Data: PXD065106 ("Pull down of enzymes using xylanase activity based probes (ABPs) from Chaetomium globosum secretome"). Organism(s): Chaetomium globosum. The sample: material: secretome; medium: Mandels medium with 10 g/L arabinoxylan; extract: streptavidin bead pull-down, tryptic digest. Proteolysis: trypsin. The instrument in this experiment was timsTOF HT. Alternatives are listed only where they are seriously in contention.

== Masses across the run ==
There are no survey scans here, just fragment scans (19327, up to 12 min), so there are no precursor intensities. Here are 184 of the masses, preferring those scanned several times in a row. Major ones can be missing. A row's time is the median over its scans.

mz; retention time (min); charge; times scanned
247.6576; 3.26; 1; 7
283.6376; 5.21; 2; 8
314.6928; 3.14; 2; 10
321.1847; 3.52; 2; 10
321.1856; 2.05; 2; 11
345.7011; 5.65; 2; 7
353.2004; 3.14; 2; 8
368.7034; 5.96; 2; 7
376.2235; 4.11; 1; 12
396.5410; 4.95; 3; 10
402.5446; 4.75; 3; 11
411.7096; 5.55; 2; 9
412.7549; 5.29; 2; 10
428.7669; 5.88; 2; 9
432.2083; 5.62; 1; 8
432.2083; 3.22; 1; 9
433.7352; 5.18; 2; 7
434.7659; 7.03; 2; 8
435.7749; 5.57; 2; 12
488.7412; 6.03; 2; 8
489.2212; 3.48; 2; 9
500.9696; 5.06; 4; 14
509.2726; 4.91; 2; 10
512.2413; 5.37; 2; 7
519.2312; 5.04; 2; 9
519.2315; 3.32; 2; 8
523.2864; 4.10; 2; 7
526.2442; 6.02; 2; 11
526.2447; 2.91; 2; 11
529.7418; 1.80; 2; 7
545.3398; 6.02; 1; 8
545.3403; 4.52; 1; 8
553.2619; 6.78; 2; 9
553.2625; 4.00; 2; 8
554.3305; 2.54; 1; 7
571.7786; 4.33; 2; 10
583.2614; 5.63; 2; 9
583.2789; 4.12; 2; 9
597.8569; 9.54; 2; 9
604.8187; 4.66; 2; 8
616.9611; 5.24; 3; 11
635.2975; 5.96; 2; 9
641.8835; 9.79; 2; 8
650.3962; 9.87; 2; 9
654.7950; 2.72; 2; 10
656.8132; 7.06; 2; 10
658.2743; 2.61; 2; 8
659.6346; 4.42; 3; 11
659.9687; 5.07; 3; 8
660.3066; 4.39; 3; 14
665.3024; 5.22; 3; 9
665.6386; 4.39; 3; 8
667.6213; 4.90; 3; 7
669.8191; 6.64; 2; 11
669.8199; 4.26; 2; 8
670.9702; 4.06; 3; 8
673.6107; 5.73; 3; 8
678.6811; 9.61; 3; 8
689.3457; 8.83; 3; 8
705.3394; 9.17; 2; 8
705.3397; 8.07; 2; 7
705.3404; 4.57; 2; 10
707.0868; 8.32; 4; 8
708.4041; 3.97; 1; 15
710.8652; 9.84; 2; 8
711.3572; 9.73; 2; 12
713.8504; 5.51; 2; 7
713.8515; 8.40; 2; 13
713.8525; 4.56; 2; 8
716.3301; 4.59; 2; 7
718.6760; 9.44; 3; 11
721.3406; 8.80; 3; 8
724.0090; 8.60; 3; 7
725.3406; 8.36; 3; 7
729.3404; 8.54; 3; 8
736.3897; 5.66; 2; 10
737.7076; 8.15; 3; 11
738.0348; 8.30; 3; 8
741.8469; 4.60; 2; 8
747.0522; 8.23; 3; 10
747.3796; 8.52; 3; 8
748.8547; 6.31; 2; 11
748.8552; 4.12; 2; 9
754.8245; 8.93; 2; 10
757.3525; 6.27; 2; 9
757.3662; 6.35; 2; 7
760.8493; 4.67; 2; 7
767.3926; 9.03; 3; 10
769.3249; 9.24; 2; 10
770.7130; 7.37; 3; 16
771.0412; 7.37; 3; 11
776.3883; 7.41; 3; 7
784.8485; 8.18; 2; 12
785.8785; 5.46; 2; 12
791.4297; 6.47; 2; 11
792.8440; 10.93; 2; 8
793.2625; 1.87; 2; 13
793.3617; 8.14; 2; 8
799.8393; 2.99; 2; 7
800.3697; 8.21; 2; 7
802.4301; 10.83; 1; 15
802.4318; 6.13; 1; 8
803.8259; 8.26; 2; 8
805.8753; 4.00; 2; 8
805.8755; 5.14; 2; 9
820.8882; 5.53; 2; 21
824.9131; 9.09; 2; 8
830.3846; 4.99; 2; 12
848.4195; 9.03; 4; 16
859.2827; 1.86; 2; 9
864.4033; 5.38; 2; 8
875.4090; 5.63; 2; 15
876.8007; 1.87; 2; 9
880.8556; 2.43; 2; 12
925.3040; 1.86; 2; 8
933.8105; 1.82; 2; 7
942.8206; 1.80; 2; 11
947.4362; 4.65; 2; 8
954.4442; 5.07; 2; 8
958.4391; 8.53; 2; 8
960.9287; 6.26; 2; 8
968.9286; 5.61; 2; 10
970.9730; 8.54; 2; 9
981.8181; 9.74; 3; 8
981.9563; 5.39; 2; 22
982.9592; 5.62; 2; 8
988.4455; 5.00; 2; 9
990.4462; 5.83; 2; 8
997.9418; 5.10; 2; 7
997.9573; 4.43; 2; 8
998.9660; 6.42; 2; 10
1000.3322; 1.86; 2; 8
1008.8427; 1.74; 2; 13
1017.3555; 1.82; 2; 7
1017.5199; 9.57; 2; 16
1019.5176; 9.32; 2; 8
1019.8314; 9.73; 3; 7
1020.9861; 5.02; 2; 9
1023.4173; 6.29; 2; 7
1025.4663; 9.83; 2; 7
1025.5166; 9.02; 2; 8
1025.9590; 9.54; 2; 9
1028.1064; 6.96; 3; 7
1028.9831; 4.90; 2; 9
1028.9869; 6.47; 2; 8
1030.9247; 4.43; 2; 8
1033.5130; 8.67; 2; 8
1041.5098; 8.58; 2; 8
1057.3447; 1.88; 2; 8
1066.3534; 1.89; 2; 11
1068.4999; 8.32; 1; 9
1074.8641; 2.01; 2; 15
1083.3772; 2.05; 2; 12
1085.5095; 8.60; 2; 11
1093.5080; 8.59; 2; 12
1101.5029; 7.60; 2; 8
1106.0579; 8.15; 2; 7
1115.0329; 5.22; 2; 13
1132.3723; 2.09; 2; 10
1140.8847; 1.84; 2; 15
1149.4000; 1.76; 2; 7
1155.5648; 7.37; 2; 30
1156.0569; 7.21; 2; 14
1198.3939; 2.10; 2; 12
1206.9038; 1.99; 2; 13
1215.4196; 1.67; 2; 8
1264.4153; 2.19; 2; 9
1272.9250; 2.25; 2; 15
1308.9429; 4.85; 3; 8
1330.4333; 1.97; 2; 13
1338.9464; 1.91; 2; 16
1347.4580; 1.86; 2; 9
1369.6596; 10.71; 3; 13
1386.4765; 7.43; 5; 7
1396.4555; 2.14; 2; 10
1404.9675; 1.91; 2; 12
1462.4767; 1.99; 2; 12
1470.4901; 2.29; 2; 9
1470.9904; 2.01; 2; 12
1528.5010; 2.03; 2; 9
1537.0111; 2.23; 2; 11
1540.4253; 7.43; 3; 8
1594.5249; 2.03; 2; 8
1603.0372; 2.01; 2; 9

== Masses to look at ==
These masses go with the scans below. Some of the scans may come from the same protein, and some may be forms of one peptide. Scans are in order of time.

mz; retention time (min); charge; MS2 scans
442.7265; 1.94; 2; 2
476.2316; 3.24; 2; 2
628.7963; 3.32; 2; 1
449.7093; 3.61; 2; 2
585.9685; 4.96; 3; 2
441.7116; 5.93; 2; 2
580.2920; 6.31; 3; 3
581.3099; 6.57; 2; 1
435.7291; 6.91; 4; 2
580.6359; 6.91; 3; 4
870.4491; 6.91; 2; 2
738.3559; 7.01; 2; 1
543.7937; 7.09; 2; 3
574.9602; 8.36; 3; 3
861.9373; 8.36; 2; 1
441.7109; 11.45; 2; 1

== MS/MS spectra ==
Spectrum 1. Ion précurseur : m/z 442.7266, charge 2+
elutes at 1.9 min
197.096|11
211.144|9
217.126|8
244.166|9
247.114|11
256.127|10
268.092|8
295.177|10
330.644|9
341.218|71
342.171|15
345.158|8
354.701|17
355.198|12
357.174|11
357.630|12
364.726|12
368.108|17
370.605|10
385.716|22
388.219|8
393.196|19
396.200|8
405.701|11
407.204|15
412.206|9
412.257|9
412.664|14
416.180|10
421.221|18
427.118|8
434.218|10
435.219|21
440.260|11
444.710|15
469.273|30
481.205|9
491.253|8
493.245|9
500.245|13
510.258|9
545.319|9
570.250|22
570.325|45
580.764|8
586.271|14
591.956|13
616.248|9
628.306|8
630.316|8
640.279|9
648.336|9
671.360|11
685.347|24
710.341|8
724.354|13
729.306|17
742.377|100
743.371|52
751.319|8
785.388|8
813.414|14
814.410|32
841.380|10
Matched peaks: y2 (244.166), y3 (341.218), y4 (412.257), y5 (469.273), y6 (570.325), y7 (685.347), y8 (742.377), y9 (813.414), y9++ (407.204), b5 (416.180), y8-H2O (724.354), p-NH3++ (434.218)
Candidate sequences:
1. AAGDTGAPPK	99%
Protein: ATPase inhibitor, mitochondrial (CHGG_01453, Q2HEA1)

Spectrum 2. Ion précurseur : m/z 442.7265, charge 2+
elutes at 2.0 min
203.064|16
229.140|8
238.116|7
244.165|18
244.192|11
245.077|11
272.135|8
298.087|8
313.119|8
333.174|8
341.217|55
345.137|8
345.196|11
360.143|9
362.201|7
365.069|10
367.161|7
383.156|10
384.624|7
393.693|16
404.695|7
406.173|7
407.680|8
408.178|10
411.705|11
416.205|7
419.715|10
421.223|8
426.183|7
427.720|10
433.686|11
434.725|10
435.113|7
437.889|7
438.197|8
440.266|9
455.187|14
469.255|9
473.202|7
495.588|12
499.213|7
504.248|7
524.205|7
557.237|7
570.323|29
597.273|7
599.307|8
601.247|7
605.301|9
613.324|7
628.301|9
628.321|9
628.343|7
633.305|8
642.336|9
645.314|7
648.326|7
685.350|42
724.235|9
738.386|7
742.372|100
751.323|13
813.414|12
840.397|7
The same precursor as scan 1 and at about the same time. Recurring here: scan 1's y2, y3, y6, y7, y8 and y9.
Matched peaks: y2 (244.165), y3 (341.217), y6 (570.323), y7 (685.350), y8 (742.372), y9 (813.414), b6 (473.202), b6-H2O (455.187)
Candidate sequences:
1. AAGDTGAPPK	99%
Protein: ATPase inhibitor, mitochondrial (CHGG_01453, Q2HEA1)

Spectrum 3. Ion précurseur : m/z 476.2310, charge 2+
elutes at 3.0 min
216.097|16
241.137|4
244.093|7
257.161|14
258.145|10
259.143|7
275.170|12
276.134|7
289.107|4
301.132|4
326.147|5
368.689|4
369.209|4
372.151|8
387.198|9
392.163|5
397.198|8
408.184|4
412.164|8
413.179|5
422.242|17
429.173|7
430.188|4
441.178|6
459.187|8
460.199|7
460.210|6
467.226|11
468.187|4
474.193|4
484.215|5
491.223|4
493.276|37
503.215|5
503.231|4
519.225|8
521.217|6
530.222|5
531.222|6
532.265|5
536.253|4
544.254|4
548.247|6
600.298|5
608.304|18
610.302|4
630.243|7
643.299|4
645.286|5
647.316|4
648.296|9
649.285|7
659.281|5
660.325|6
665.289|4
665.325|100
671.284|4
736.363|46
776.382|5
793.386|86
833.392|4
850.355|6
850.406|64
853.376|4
Matched peaks: y2 (275.170), y3 (422.242), y4 (493.276), y5 (608.304), y6 (665.325), y7 (736.363), y7++ (368.689), y8 (793.386), y8++ (397.198), y9 (850.406), b3 (216.097), b6 (459.187), b7 (530.222), y2-H2O (257.161), y2-NH3 (258.145), y6-H2O (647.316), y6-NH3 (648.296), y9-NH3 (833.392), b5-H2O (326.147), b6-H2O (441.178), b8-H2O (659.281), p-H2O++ (467.226), AGD internal (244.093), FQ internal (276.134)
Candidate sequences:
1. TGGAGDAFQK	99%
Protein: ATPase inhibitor, mitochondrial (CHGG_01453, Q2HEA1)

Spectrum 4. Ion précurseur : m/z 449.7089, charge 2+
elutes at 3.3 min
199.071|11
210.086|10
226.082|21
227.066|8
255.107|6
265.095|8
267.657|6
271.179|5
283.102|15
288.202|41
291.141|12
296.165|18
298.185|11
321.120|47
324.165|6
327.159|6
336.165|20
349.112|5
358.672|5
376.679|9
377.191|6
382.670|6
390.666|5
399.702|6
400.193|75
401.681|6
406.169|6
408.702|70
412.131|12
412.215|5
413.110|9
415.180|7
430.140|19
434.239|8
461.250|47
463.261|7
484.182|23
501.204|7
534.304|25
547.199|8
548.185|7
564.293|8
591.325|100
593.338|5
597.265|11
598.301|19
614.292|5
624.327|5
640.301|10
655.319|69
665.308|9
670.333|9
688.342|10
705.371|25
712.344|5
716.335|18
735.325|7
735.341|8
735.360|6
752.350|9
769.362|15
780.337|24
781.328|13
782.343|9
Matched peaks: y2 (288.202), y4 (598.301), y5 (655.319), y6 (769.362), y2-NH3 (271.179), y3-NH3 (434.239), y4-CH4SO (534.304), y4-NH3++ (291.141), y5-CH4SO (591.325), y6-CH4SO (705.371), y6-NH3 (752.350), y6-NH3++ (376.679), b2-H2O (226.082), b2-NH3 (227.066), b3-H2O (283.102), b4-H2O (430.140)
Candidate sequences:
1. ENGM[+15.9949]YLR	99%
Protein: Beta-xylanase (CHGG_03680, Q2H7X4)

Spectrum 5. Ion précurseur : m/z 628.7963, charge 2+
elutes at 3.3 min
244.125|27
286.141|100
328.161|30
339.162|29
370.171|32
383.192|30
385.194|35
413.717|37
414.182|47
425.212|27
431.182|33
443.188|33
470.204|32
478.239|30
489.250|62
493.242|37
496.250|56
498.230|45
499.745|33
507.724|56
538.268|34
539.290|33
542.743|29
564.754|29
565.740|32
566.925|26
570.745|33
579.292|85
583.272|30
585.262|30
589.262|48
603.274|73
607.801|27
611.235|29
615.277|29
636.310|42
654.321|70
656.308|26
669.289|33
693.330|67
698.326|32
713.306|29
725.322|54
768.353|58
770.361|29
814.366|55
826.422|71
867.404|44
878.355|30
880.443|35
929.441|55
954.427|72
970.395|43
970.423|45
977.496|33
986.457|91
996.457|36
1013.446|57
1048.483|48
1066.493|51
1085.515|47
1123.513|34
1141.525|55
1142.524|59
Matched peaks: y3 (244.125), y8 (603.274), y12 (929.441), y13 (986.457), b5 (328.161), b6 (425.212), b7 (496.250), b9 (654.321), b11 (768.353), b14 (1013.446), b16 (1141.525), y8-H2O (585.262), y11-H2O (814.366), b7-H2O (478.239), b9-H2O (636.310), b10-H2O (693.330), b15-H2O (1066.493), b16-H2O (1123.513), b16 iso1 (1142.524)
Candidate sequences:
1. GAAAGPAGTGGSGTAGP	99%
Protein: E2 ubiquitin-conjugating enzyme (CHGG_04296, Q2H1Q0)

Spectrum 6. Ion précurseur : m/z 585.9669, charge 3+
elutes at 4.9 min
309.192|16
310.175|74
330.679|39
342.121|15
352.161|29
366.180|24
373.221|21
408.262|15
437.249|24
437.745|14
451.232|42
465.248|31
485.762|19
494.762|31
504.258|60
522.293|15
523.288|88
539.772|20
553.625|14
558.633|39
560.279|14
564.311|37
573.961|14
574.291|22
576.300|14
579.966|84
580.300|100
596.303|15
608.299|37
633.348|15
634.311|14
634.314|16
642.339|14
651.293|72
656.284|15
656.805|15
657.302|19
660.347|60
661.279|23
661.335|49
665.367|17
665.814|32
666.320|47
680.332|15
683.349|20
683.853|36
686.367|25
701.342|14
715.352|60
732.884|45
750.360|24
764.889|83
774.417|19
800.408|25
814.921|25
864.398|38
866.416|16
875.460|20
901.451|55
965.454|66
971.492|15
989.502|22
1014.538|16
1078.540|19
Matched peaks: y2 (310.175), y4 (504.258), y5 (651.293), y6 (750.360), y7 (864.398), y8 (965.454), y9 (1078.540), y9++ (539.772), y10++ (608.299), y11++ (665.814), y12++ (715.352), y13++ (764.889), y6-CH4SO (686.367), y7-CH4SO (800.408), y8-CH4SO (901.451), y9-CH4SO (1014.538), y10-CH4SO++ (576.300), y11-H2O++ (656.805), y11-NH3++ (657.302), y12-CH4SO++ (683.349), y13-CH4SO++ (732.884), b3-H2O (309.192), b4-H2O (408.262), b5-H2O (523.288), b6-H2O (660.347), b6-NH3 (661.335), b6-H2O++ (330.679), b7-NH3 (774.417), b8-NH3 (875.460), b8-H2O++ (437.745), b9-NH3 (989.502), b9-H2O++ (494.762), p-H2O+++ (579.966), p-NH3+++ (580.300), M[+15.9949]GH internal (342.121), VDH internal (352.161), DHI internal (366.180), VVDH internal (451.232), VDHI internal (465.248), y11++ iso1 (666.320)
Candidate sequences:
1. QVVVDHITNVM[+15.9949]GHYK	99%
Protein: Beta-xylanase (CHGG_03680, Q2H7X4)

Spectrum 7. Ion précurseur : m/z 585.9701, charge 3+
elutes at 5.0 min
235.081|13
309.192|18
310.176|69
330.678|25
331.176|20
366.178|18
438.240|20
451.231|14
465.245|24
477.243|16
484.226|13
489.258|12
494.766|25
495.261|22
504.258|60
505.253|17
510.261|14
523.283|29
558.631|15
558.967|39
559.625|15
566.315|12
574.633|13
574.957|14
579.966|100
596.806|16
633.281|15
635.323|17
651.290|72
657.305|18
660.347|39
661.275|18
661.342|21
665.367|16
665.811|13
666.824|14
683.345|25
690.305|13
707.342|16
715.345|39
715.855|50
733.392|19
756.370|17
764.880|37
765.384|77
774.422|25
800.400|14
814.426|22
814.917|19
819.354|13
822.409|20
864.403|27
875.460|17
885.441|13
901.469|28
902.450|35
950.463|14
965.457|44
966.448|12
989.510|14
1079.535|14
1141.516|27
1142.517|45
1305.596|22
Same precursor as scan 6 and at about the same time. Shared peaks include that scan's y2, y4, y5, y7, y8, y11++, y12++ and y13++.
Matched peaks: y2 (310.176), y4 (504.258), y5 (651.290), y7 (864.403), y8 (965.457), y11++ (665.811), y12++ (715.345), y13++ (764.880), y14++ (814.426), y7-CH4SO (800.400), y11-NH3++ (657.305), y12-CH4SO++ (683.345), y13-NH3++ (756.370), b3-H2O (309.192), b5-H2O (523.283), b6-H2O (660.347), b6-NH3 (661.342), b6-H2O++ (330.678), b7-NH3 (774.422), b8-NH3 (875.460), b8-NH3++ (438.240), b9-NH3 (989.510), b9-H2O++ (494.766), b9-NH3++ (495.261), p-H2O+++ (579.966), DHI internal (366.178), VVDH internal (451.231), VDHI internal (465.245)
Candidate sequences:
1. QVVVDHITNVM[+15.9949]GHYK	99%
Protein: Beta-xylanase (CHGG_03680, Q2H7X4)

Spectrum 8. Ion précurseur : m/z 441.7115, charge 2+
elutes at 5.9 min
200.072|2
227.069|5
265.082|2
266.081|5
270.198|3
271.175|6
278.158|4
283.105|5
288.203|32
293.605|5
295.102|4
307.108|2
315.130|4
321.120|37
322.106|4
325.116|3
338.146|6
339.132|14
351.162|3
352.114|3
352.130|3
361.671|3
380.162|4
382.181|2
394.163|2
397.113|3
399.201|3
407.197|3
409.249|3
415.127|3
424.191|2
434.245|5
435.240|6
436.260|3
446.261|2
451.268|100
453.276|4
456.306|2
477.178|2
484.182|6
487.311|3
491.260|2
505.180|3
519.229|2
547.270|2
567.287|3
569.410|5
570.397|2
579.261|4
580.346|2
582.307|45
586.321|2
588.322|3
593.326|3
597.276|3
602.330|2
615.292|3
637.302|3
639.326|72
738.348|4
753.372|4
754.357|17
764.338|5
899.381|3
Against scan 4, this peptide measures about 15.99 Da lighter. The peaks in common include that scan's y2. Shifted by that mass: that scan's y4 to 582.307, y5 to 639.326, y6 to 753.372.
Matched peaks: y2 (288.203), y3 (451.268), y4 (582.307), y5 (639.326), y6 (753.372), y2-NH3 (271.175), b2-NH3 (227.069), b3-H2O (283.105), b4-NH3 (415.127), GMY internal (352.130)
Candidate sequences:
1. ENGMYLR	99%
Protein: Beta-xylanase (CHGG_03680, Q2H7X4)

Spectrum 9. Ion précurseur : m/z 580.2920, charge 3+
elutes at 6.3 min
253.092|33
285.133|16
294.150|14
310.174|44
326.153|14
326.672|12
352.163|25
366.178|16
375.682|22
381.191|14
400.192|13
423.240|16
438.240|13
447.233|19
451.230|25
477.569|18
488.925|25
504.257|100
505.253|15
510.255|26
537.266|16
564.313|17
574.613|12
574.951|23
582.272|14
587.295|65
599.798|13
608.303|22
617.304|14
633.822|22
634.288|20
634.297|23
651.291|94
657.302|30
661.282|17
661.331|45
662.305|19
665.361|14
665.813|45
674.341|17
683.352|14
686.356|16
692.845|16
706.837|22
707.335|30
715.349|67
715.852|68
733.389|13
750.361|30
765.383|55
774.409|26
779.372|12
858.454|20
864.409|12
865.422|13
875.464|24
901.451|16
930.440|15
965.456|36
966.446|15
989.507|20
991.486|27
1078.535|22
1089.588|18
Against scan 6, this peptide measures about 17.02 Da lighter. Recurring here: scan 6's y4, y5, y6, y7, y8, y9, y10++ and y11++.
Matched peaks: y3 (447.233), y4 (504.257), y5 (651.291), y5++ (326.153), y6 (750.361), y6++ (375.682), y7 (864.409), y8 (965.456), y9 (1078.535), y10++ (608.303), y11++ (665.813), y13+++ (510.255), b3 (310.174), b6 (661.331), b7 (774.409), b8 (875.464), b8++ (438.240), b9 (989.507), b13++ (715.349), y5-CH4SO (587.295), y5-CH4SO++ (294.150), y8-CH4SO (901.451), y10-NH3++ (599.798), y11-NH3++ (657.302), b13-NH3++ (706.837), p-NH3+++ (574.613), DH internal (253.092), VDH internal (352.163), DHI internal (366.178), VVDH internal (451.230), p-NH3+++ iso1 (574.951), b13-NH3++ iso1 (707.335), b13++ iso1 (715.852)
Candidate sequences:
1. [-17.0265]-QVVVDHITNVM[+15.9949]GHYK	99%
Protein: Beta-xylanase (CHGG_03680, Q2H7X4)

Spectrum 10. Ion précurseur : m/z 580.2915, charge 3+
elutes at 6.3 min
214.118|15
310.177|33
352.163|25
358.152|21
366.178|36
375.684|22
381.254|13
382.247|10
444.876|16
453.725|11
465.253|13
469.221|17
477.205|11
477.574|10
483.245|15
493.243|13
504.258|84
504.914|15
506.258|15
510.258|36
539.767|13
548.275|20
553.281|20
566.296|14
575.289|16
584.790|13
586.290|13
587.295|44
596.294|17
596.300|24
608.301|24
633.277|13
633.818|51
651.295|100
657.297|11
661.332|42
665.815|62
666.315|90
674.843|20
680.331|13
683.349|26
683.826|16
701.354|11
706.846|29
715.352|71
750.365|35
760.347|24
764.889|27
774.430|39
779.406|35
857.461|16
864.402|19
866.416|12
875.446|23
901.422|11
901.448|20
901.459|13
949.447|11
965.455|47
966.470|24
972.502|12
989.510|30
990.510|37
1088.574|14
Same precursor as scan 9 and at about the same time. The peaks in common include scan 9's y5, y6, y6++, y7, y8, y10++, y11++ and y13+++.
Matched peaks: y4 (504.258), y5 (651.295), y6 (750.365), y6++ (375.684), y7 (864.402), y8 (965.455), y9++ (539.767), y10++ (608.301), y11++ (665.815), y13++ (764.889), y13+++ (510.258), b3 (310.177), b6 (661.332), b9 (989.510), b10 (1088.574), b13++ (715.352), y5-CH4SO (587.295), y8-CH4SO (901.459), y11-CH4SO++ (633.818), y11-NH3++ (657.297), b5-H2O (506.258), b8-H2O (857.461), b13-NH3++ (706.846), NV internal (214.118), VDH internal (352.163), GHY internal (358.152), DHI internal (366.178), y11++ iso1 (666.315), b9 iso1 (990.510)
Candidate sequences:
1. [-17.0265]-QVVVDHITNVM[+15.9949]GHYK	99%
Protein: Beta-xylanase (CHGG_03680, Q2H7X4)

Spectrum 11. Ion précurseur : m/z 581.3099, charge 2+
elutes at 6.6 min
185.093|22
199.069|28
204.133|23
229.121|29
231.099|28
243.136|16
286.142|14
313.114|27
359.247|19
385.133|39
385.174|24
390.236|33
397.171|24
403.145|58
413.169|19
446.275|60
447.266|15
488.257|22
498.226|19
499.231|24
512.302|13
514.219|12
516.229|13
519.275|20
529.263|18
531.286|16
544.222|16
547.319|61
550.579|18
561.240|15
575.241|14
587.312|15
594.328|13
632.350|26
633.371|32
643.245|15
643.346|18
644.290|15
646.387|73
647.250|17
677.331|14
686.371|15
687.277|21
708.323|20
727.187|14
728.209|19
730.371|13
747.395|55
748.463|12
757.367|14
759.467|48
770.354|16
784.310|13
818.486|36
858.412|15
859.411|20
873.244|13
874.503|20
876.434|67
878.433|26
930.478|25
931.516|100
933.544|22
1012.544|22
Matched peaks: y4 (446.275), y5 (547.319), y6 (646.387), y7 (759.467), y8 (874.503), y9 (931.516), b2 (231.099), b4 (403.145), b5 (516.229), b4-H2O (385.133), b5-H2O (498.226)
Candidate sequences:
1. TEGDIVTSLAR	99%
Protein: Beta-xylanase (CHGG_03680, Q2H7X4)

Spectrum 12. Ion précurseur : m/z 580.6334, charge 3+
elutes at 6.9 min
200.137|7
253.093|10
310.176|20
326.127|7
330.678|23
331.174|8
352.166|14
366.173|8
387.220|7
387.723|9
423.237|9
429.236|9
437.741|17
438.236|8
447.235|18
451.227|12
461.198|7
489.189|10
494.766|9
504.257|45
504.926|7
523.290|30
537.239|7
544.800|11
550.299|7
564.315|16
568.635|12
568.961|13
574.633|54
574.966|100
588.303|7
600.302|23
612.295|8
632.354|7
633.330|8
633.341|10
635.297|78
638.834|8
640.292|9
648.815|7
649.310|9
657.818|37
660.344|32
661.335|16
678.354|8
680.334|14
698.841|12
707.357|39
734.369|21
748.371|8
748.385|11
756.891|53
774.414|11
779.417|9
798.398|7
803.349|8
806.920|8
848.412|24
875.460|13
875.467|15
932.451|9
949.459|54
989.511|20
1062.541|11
Against scan 6, the neutral mass is about 16.00 Da lighter. The peaks in common include that scan's y2 and y4. Shifted by that mass: that scan's y5 to 635.297, y6 to 734.369, y7 to 848.412, y8 to 949.459, y9 to 1062.541.
Matched peaks: y2 (310.176), y3 (447.235), y4 (504.257), y5 (635.297), y6 (734.369), y7 (848.412), y8 (949.459), y9 (1062.541), y10++ (600.302), y11++ (657.818), y12++ (707.357), y13++ (756.891), y13+++ (504.926), b6 (678.354), y11-H2O++ (648.815), y11-NH3++ (649.310), y12-NH3++ (698.841), y13-NH3++ (748.371), b5-H2O (523.290), b6-H2O (660.344), b6-NH3 (661.335), b6-H2O++ (330.678), b6-NH3++ (331.174), b7-NH3 (774.414), b7-H2O++ (387.220), b8-NH3 (875.460), b8-H2O++ (437.741), b8-NH3++ (438.236), b9-NH3 (989.511), b9-H2O++ (494.766), a2 (200.137), p-H2O+++ (574.633), p-NH3+++ (574.966), DH internal (253.093), MGH internal (326.127), MGHY internal (489.189)
Candidate sequences:
1. QVVVDHITNVMGHYK	99%
Protein: Beta-xylanase (CHGG_03680, Q2H7X4)

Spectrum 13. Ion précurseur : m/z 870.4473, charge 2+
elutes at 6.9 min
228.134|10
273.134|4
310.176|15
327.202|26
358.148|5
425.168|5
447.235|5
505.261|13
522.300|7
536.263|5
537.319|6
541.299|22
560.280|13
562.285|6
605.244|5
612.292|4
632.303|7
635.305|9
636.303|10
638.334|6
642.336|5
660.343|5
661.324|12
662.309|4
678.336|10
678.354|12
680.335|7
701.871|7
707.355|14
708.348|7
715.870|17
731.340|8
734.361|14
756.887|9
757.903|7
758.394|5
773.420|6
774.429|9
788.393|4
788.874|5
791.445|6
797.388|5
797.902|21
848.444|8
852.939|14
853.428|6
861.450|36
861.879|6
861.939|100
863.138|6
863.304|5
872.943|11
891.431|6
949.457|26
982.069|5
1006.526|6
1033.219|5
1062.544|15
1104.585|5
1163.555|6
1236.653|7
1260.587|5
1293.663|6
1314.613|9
The same neutral mass as scan 12, in a different charge state and at about the same time. The peaks in common include that scan's y2, y3, y5, y6, y8, y9, y12++ and y13++.
Matched peaks: y2 (310.176), y3 (447.235), y5 (635.305), y6 (734.361), y8 (949.457), y9 (1062.544), y11 (1314.613), y12++ (707.355), y13++ (756.887), b2 (228.134), b3 (327.202), b5 (541.299), b6 (678.354), b7 (791.445), b9 (1006.526), b11 (1236.653), b12 (1293.663), b13++ (715.870), b14++ (797.388), y14-NH3++ (797.902), b6-H2O (660.343), b6-NH3 (661.324), b7-H2O (773.420), b7-NH3 (774.429), b12-H2O++ (638.334), b14-H2O++ (788.393), b14-NH3++ (788.874), p-H2O++ (861.450), p-NH3++ (861.939)
Candidate sequences:
1. QVVVDHITNVMGHYK	99%
Protein: Beta-xylanase (CHGG_03680, Q2H7X4)

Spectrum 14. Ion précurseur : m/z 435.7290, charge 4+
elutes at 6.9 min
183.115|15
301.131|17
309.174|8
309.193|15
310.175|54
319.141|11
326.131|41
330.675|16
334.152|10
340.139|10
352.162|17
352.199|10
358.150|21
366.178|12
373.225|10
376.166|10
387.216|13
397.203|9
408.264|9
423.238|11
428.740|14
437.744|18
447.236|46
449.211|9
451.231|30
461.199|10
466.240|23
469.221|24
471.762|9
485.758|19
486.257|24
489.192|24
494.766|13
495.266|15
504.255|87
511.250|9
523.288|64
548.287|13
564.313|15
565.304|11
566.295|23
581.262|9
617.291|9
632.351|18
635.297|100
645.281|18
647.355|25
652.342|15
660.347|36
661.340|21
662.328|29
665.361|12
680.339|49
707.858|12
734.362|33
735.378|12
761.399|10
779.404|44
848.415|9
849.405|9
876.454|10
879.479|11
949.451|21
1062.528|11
Same neutral mass as scan 13, at another charge and at about the same time. Recurring here: scan 13's y2, y3, y5, y6, y8 and y9.
Matched peaks: y2 (310.175), y3 (447.236), y4 (504.255), y5 (635.297), y6 (734.362), y7 (848.415), y8 (949.451), y9 (1062.528), b3-H2O (309.193), b4-H2O (408.264), b5-H2O (523.288), b6-H2O (660.347), b6-NH3 (661.340), b6-H2O++ (330.675), b7-H2O++ (387.216), b8-H2O++ (437.744), b9-H2O++ (494.766), HY internal (301.131), VDH internal (352.162), HIT internal (352.199), GHY internal (358.150), DHI internal (366.178), VVDH internal (451.231), HITN internal (466.240), MGHY internal (489.192), b9-H2O++ iso1 (495.266)
Candidate sequences:
1. QVVVDHITNVMGHYK	99%
Protein: Beta-xylanase (CHGG_03680, Q2H7X4)

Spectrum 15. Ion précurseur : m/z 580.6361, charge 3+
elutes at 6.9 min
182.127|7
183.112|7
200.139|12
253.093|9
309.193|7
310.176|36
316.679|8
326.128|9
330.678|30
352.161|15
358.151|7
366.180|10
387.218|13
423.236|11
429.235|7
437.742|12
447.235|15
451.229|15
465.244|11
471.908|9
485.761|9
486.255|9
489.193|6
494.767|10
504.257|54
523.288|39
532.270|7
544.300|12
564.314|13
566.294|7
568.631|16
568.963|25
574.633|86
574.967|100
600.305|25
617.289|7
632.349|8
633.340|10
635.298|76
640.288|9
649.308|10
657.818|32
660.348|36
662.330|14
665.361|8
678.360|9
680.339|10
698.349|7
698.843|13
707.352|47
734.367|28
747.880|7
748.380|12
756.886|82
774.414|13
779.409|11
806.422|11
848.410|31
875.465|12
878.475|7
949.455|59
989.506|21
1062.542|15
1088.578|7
The same neutral mass as scan 14, at another charge and at about the same time. Recurring here: that scan's y2, y3, y4, y5, y6, y7, y8 and y9.
Matched peaks: y2 (310.176), y3 (447.235), y4 (504.257), y5 (635.298), y6 (734.367), y7 (848.410), y8 (949.455), y9 (1062.542), y10++ (600.305), y11++ (657.818), y12++ (707.352), y13++ (756.886), y14++ (806.422), b6 (678.360), y11-NH3++ (649.308), y12-H2O++ (698.349), y12-NH3++ (698.843), y13-H2O++ (747.880), y13-NH3++ (748.380), b3-H2O (309.193), b5-H2O (523.288), b6-H2O (660.348), b6-H2O++ (330.678), b7-NH3 (774.414), b7-H2O++ (387.218), b8-NH3 (875.465), b8-H2O++ (437.742), b9-NH3 (989.506), b9-H2O++ (494.767), b10-NH3 (1088.578), b10-H2O++ (544.300), a2 (200.139), p-H2O+++ (574.633), DH internal (253.093), MGH internal (326.128), VDH internal (352.161), GHY internal (358.151), DHI internal (366.180), VVDH internal (451.229), VDHI internal (465.244), MGHY internal (489.193), p-H2O+++ iso1 (574.967)
Candidate sequences:
1. QVVVDHITNVMGHYK	99%
Protein: Beta-xylanase (CHGG_03680, Q2H7X4)

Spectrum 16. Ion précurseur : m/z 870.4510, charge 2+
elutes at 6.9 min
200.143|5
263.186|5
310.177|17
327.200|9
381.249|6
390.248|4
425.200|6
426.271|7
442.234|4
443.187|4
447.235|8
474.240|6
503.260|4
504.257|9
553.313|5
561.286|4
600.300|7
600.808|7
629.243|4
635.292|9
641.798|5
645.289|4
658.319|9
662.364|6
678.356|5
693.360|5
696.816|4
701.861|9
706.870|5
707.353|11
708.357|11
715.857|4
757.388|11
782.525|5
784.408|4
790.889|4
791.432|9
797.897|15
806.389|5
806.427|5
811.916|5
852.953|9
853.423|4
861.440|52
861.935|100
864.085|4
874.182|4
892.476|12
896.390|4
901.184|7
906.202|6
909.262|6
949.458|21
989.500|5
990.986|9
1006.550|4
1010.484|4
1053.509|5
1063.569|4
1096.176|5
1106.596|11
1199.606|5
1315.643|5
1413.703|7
The same neutral mass as scan 14, at another charge and at about the same time. Shared peaks include that scan's y2, y3, y4, y5 and y8.
Matched peaks: y2 (310.177), y3 (447.235), y4 (504.257), y5 (635.292), y8 (949.458), y10 (1199.606), y10++ (600.300), y12 (1413.703), y12++ (707.353), y14++ (806.427), b3 (327.200), b4 (426.271), b6 (678.356), b7 (791.432), b8 (892.476), b9 (1006.550), b10++ (553.313), b13++ (715.857), y14-NH3++ (797.897), b9-NH3 (989.500), b13-H2O++ (706.870), a2 (200.143), p-H2O++ (861.440), p-NH3++ (861.935), VMGH internal (425.200)
Candidate sequences:
1. QVVVDHITNVMGHYK	99%
Protein: Beta-xylanase (CHGG_03680, Q2H7X4)

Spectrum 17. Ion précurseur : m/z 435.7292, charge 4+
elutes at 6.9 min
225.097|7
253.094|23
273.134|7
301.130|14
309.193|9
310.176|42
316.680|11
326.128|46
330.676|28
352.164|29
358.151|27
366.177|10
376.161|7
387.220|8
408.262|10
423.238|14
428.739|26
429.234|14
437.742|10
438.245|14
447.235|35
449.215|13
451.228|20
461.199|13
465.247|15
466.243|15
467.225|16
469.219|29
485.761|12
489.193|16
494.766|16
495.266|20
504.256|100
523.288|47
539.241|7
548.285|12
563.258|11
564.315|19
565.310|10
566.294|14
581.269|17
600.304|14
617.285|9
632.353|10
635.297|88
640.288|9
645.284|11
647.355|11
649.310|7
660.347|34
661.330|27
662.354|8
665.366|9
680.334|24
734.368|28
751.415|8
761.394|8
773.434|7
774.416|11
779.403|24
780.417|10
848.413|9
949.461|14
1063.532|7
The same neutral mass as scan 16, at another charge and at about the same time. Shared peaks include that scan's y2, y3, y4, y5, y8 and y10++.
Matched peaks: y2 (310.176), y3 (447.235), y4 (504.256), y5 (635.297), y6 (734.368), y7 (848.413), y8 (949.461), y10++ (600.304), y11-NH3++ (649.310), b3-H2O (309.193), b4-H2O (408.262), b5-H2O (523.288), b6-H2O (660.347), b6-NH3 (661.330), b6-H2O++ (330.676), b7-H2O (773.434), b7-NH3 (774.416), b7-H2O++ (387.220), b8-H2O++ (437.742), b9-H2O++ (494.766), DH-CO internal (225.097), DH internal (253.094), HY-CO internal (273.134), HY internal (301.130), MGH internal (326.128), VDH internal (352.164), GHY internal (358.151), DHI internal (366.177), VVDH internal (451.228), VDHI internal (465.247), HITN internal (466.243), DHIT internal (467.225), MGHY internal (489.193)
Candidate sequences:
1. QVVVDHITNVMGHYK	99%
Protein: Beta-xylanase (CHGG_03680, Q2H7X4)

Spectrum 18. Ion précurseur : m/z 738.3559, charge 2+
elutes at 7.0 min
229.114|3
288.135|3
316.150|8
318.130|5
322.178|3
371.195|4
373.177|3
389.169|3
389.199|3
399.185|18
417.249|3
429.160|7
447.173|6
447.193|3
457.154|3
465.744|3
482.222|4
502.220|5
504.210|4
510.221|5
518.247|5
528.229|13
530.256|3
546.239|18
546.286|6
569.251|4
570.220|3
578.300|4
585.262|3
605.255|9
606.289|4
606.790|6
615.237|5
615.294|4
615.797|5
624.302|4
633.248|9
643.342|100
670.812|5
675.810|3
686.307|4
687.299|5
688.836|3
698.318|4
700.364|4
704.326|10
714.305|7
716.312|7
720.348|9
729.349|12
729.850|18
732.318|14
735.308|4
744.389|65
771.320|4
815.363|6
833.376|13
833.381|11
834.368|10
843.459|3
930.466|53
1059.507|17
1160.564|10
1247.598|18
Matched peaks: y3 (417.249), y4 (546.286), y5 (643.342), y6 (744.389), y7 (930.466), y7++ (465.744), y8 (1059.507), y8++ (530.256), y9 (1160.564), y10 (1247.598), y10++ (624.302), b2 (229.114), b3 (316.150), b5 (546.239), b6 (732.318), b7 (833.376), y10-H2O++ (615.294), y10-NH3++ (615.797), b4-H2O (399.185), b5-H2O (528.229), b6-H2O (714.305), b7-H2O (815.363), a5 (518.247), a6 (704.326), p-H2O++ (729.349), p-NH3++ (729.850), WT internal (288.135), EST internal (318.130), ESTE internal (447.173), STEW internal (504.210)
Candidate sequences:
1. VESTEWTPEELR	99%
Protein: Beta-xylanase (CHGG_03680, Q2H7X4)

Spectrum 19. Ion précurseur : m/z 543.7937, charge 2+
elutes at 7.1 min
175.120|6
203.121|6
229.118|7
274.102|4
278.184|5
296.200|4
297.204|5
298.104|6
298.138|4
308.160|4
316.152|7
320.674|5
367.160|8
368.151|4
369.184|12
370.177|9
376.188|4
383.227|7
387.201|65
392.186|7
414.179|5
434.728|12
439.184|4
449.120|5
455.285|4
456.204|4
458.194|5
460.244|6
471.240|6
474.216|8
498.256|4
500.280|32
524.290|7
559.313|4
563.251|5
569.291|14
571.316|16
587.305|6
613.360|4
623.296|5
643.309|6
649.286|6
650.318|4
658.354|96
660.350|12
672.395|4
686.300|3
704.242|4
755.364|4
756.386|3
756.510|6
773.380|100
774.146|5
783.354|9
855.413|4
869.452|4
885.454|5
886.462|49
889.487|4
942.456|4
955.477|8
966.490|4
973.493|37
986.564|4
Matched peaks: y1 (175.120), y3 (387.201), y5 (587.305), y7 (773.380), y8 (886.462), b5 (500.280), b6 (613.360), y3-H2O (369.184), y3-NH3 (370.177), y7-H2O (755.364), y8-NH3 (869.452), y8-H2O++ (434.728), b3-H2O (296.200), ISD internal (316.152)
Candidate sequences:
1. SILGEISDPR	90%
Protein: alpha-1,2-Mannosidase (CHGG_01732, Q2HDH2)

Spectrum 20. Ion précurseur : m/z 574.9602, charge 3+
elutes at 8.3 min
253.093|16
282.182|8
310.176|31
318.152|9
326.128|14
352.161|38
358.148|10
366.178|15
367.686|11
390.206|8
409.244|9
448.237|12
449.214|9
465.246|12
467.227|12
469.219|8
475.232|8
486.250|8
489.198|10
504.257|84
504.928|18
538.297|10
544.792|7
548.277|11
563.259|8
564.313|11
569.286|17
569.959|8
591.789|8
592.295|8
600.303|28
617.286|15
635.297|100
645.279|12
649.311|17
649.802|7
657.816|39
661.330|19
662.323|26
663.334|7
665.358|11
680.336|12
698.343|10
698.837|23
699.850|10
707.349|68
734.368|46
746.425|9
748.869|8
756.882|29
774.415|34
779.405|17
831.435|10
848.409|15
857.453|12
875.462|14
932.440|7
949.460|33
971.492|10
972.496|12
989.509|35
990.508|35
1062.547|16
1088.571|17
Compared with scan 10, the neutral mass is about 15.99 Da lighter. The peaks in common include scan 10's b3, b6, b9, b10 and y4. Moved by the same mass, divided by the ion's charge: scan 10's b13++ to 707.349, y5 to 635.297, y6 to 734.368, y6++ to 367.686, y7 to 848.409.
Matched peaks: y4 (504.257), y5 (635.297), y5++ (318.152), y6 (734.368), y6++ (367.686), y7 (848.409), y8 (949.460), y8++ (475.232), y9 (1062.547), y10++ (600.303), y11++ (657.816), y13++ (756.882), y13+++ (504.928), b3 (310.176), b4 (409.244), b6 (661.330), b7 (774.415), b8 (875.462), b9 (989.509), b10 (1088.571), b10++ (544.792), b13++ (707.349), y10-NH3++ (591.789), b8-H2O (857.453), b9-H2O (971.492), b9-H2O++ (486.250), b13-H2O++ (698.343), b13-NH3++ (698.837), a3 (282.182), p-NH3+++ (569.286), DH internal (253.093), MGH internal (326.128), VDH internal (352.161), GHY internal (358.148), DHI internal (366.178), VDHI internal (465.246), DHIT internal (467.227), y10-NH3++ iso1 (592.295), b9-H2O iso1 (972.496), b9 iso1 (990.508)
Candidate sequences:
1. [-17.0265]-QVVVDHITNVMGHYK	99%
Protein: Beta-xylanase (CHGG_03680, Q2H7X4)

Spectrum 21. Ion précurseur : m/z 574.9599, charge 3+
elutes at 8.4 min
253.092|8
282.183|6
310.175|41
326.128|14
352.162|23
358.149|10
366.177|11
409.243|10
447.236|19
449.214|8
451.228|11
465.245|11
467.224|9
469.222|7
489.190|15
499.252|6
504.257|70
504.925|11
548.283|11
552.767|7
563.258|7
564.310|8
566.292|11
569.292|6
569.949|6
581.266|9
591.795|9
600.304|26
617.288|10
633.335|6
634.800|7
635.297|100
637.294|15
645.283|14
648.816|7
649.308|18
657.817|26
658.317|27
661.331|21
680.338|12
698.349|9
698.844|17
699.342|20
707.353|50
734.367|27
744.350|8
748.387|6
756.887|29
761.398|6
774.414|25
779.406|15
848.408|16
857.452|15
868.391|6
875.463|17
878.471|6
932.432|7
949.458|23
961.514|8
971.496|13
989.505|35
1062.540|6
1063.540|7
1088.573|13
Same precursor as scan 20 and at about the same time. Shared peaks include scan 20's y6, y7, y8, y9, y10++, y11++, y13++ and y13+++.
Matched peaks: y3 (447.236), y4 (504.257), y5 (635.297), y6 (734.367), y7 (848.408), y8 (949.458), y9 (1062.540), y10++ (600.304), y11++ (657.817), y13++ (756.887), y13+++ (504.925), b3 (310.175), b4 (409.243), b6 (661.331), b7 (774.414), b8 (875.463), b9 (989.505), b10 (1088.573), b13++ (707.353), y8-NH3 (932.432), y10-NH3++ (591.795), y11-H2O++ (648.816), y11-NH3++ (649.308), b8-H2O (857.452), b9-H2O (971.496), b13-H2O++ (698.349), b13-NH3++ (698.844), a3 (282.183), a6 (633.335), a9 (961.514), DH internal (253.092), MGH internal (326.128), VDH internal (352.162), GHY internal (358.149), DHI internal (366.177), VVDH internal (451.228), VDHI internal (465.245), DHIT internal (467.224), MGHY internal (489.190), y11++ iso1 (658.317), b13-NH3++ iso1 (699.342), y9 iso1 (1063.540)
Candidate sequences:
1. [-17.0265]-QVVVDHITNVMGHYK	99%
Protein: Beta-xylanase (CHGG_03680, Q2H7X4)

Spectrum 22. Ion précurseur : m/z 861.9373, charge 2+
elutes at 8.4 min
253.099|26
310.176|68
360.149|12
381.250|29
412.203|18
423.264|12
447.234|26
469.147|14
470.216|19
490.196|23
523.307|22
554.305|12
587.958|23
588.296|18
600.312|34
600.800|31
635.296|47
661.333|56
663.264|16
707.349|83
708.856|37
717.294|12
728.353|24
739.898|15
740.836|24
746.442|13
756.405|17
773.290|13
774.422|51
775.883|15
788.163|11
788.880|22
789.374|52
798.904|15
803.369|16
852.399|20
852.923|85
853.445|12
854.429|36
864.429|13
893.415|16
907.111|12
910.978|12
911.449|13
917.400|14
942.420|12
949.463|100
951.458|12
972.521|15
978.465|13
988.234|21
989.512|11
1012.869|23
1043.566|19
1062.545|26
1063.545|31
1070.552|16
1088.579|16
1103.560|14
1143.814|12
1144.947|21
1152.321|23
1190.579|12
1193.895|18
The same neutral mass as scan 20, at another charge and at about the same time. Shared peaks include that scan's b7, b9, b10, b13++, y5, y8, y9 and y10++.
Matched peaks: y3 (447.234), y5 (635.296), y8 (949.463), y9 (1062.545), y10++ (600.312), b3 (310.176), b6 (661.333), b7 (774.422), b9 (989.512), b10 (1088.579), b13++ (707.349), b14++ (788.880), b7-H2O (756.405), b10-H2O (1070.552), p-H2O++ (852.923), y9 iso1 (1063.545)
Candidate sequences:
1. [-17.0265]-QVVVDHITNVMGHYK	99%
Protein: Beta-xylanase (CHGG_03680, Q2H7X4)

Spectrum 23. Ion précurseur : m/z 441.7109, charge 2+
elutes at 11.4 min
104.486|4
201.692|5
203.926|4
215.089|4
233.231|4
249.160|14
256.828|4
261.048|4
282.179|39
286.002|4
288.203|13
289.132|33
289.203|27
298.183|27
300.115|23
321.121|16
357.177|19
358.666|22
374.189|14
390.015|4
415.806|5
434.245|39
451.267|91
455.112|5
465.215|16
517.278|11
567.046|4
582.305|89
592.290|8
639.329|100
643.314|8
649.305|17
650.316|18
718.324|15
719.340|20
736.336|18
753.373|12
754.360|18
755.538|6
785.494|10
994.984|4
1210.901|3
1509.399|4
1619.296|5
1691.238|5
Same precursor as scan 8, but 6 min later. Shared peaks include scan 8's y2, y3, y4, y5 and y6.
Matched peaks: y2 (288.203), y3 (451.267), y4 (582.305), y5 (639.329), y6 (753.373), GMYL internal (465.215)
Candidate sequences:
1. ENGMYLR	98%
Protein: Beta-xylanase (CHGG_03680, Q2H7X4)

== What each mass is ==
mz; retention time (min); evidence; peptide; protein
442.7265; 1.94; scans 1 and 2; AAGDTGAPPK; ATPase inhibitor, mitochondrial (Q2HEA1)
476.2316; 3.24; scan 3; TGGAGDAFQK; ATPase inhibitor, mitochondrial (Q2HEA1)
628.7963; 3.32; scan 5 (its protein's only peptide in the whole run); GAAAGPAGTGGSGTAGP; E2 ubiquitin-conjugating enzyme (Q2H1Q0) (rests on one peptide)
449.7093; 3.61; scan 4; ENGM[+15.9949]YLR; Beta-xylanase (Q2H7X4)
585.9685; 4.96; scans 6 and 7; QVVVDHITNVM[+15.9949]GHYK; Beta-xylanase (Q2H7X4)
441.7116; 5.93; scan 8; ENGMYLR; Beta-xylanase (Q2H7X4)
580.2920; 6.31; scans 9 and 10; [-17.0265]-QVVVDHITNVM[+15.9949]GHYK; Beta-xylanase (Q2H7X4)
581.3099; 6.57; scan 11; TEGDIVTSLAR; Beta-xylanase (Q2H7X4)
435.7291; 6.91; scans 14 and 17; QVVVDHITNVMGHYK; Beta-xylanase (Q2H7X4)
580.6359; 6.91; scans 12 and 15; QVVVDHITNVMGHYK; Beta-xylanase (Q2H7X4)
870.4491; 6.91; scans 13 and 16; QVVVDHITNVMGHYK; Beta-xylanase (Q2H7X4)
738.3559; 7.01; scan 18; VESTEWTPEELR; Beta-xylanase (Q2H7X4)
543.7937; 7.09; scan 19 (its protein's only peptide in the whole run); SILGEISDPR; alpha-1,2-Mannosidase (Q2HDH2) (rests on one peptide)
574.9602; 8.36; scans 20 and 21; [-17.0265]-QVVVDHITNVMGHYK; Beta-xylanase (Q2H7X4)
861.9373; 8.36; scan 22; [-17.0265]-QVVVDHITNVMGHYK; Beta-xylanase (Q2H7X4)
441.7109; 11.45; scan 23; ENGMYLR; Beta-xylanase (Q2H7X4)

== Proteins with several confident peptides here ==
- Scans 1, 2 and 3: 2 peptides of ATPase inhibitor, mitochondrial (CHGG_01453, Q2HEA1). These scans cover residues 27-46 of its 97 residues.
- Scans 4, 6, 7, 8, 9, 10, 11, 12, 13, 14, 15, 16, 17, 18, 20, 21, 22 and 23: 4 peptides of Beta-xylanase (CHGG_03680, Q2H7X4). These scans cover residues 46-63 and 77-103 of its 315 residues.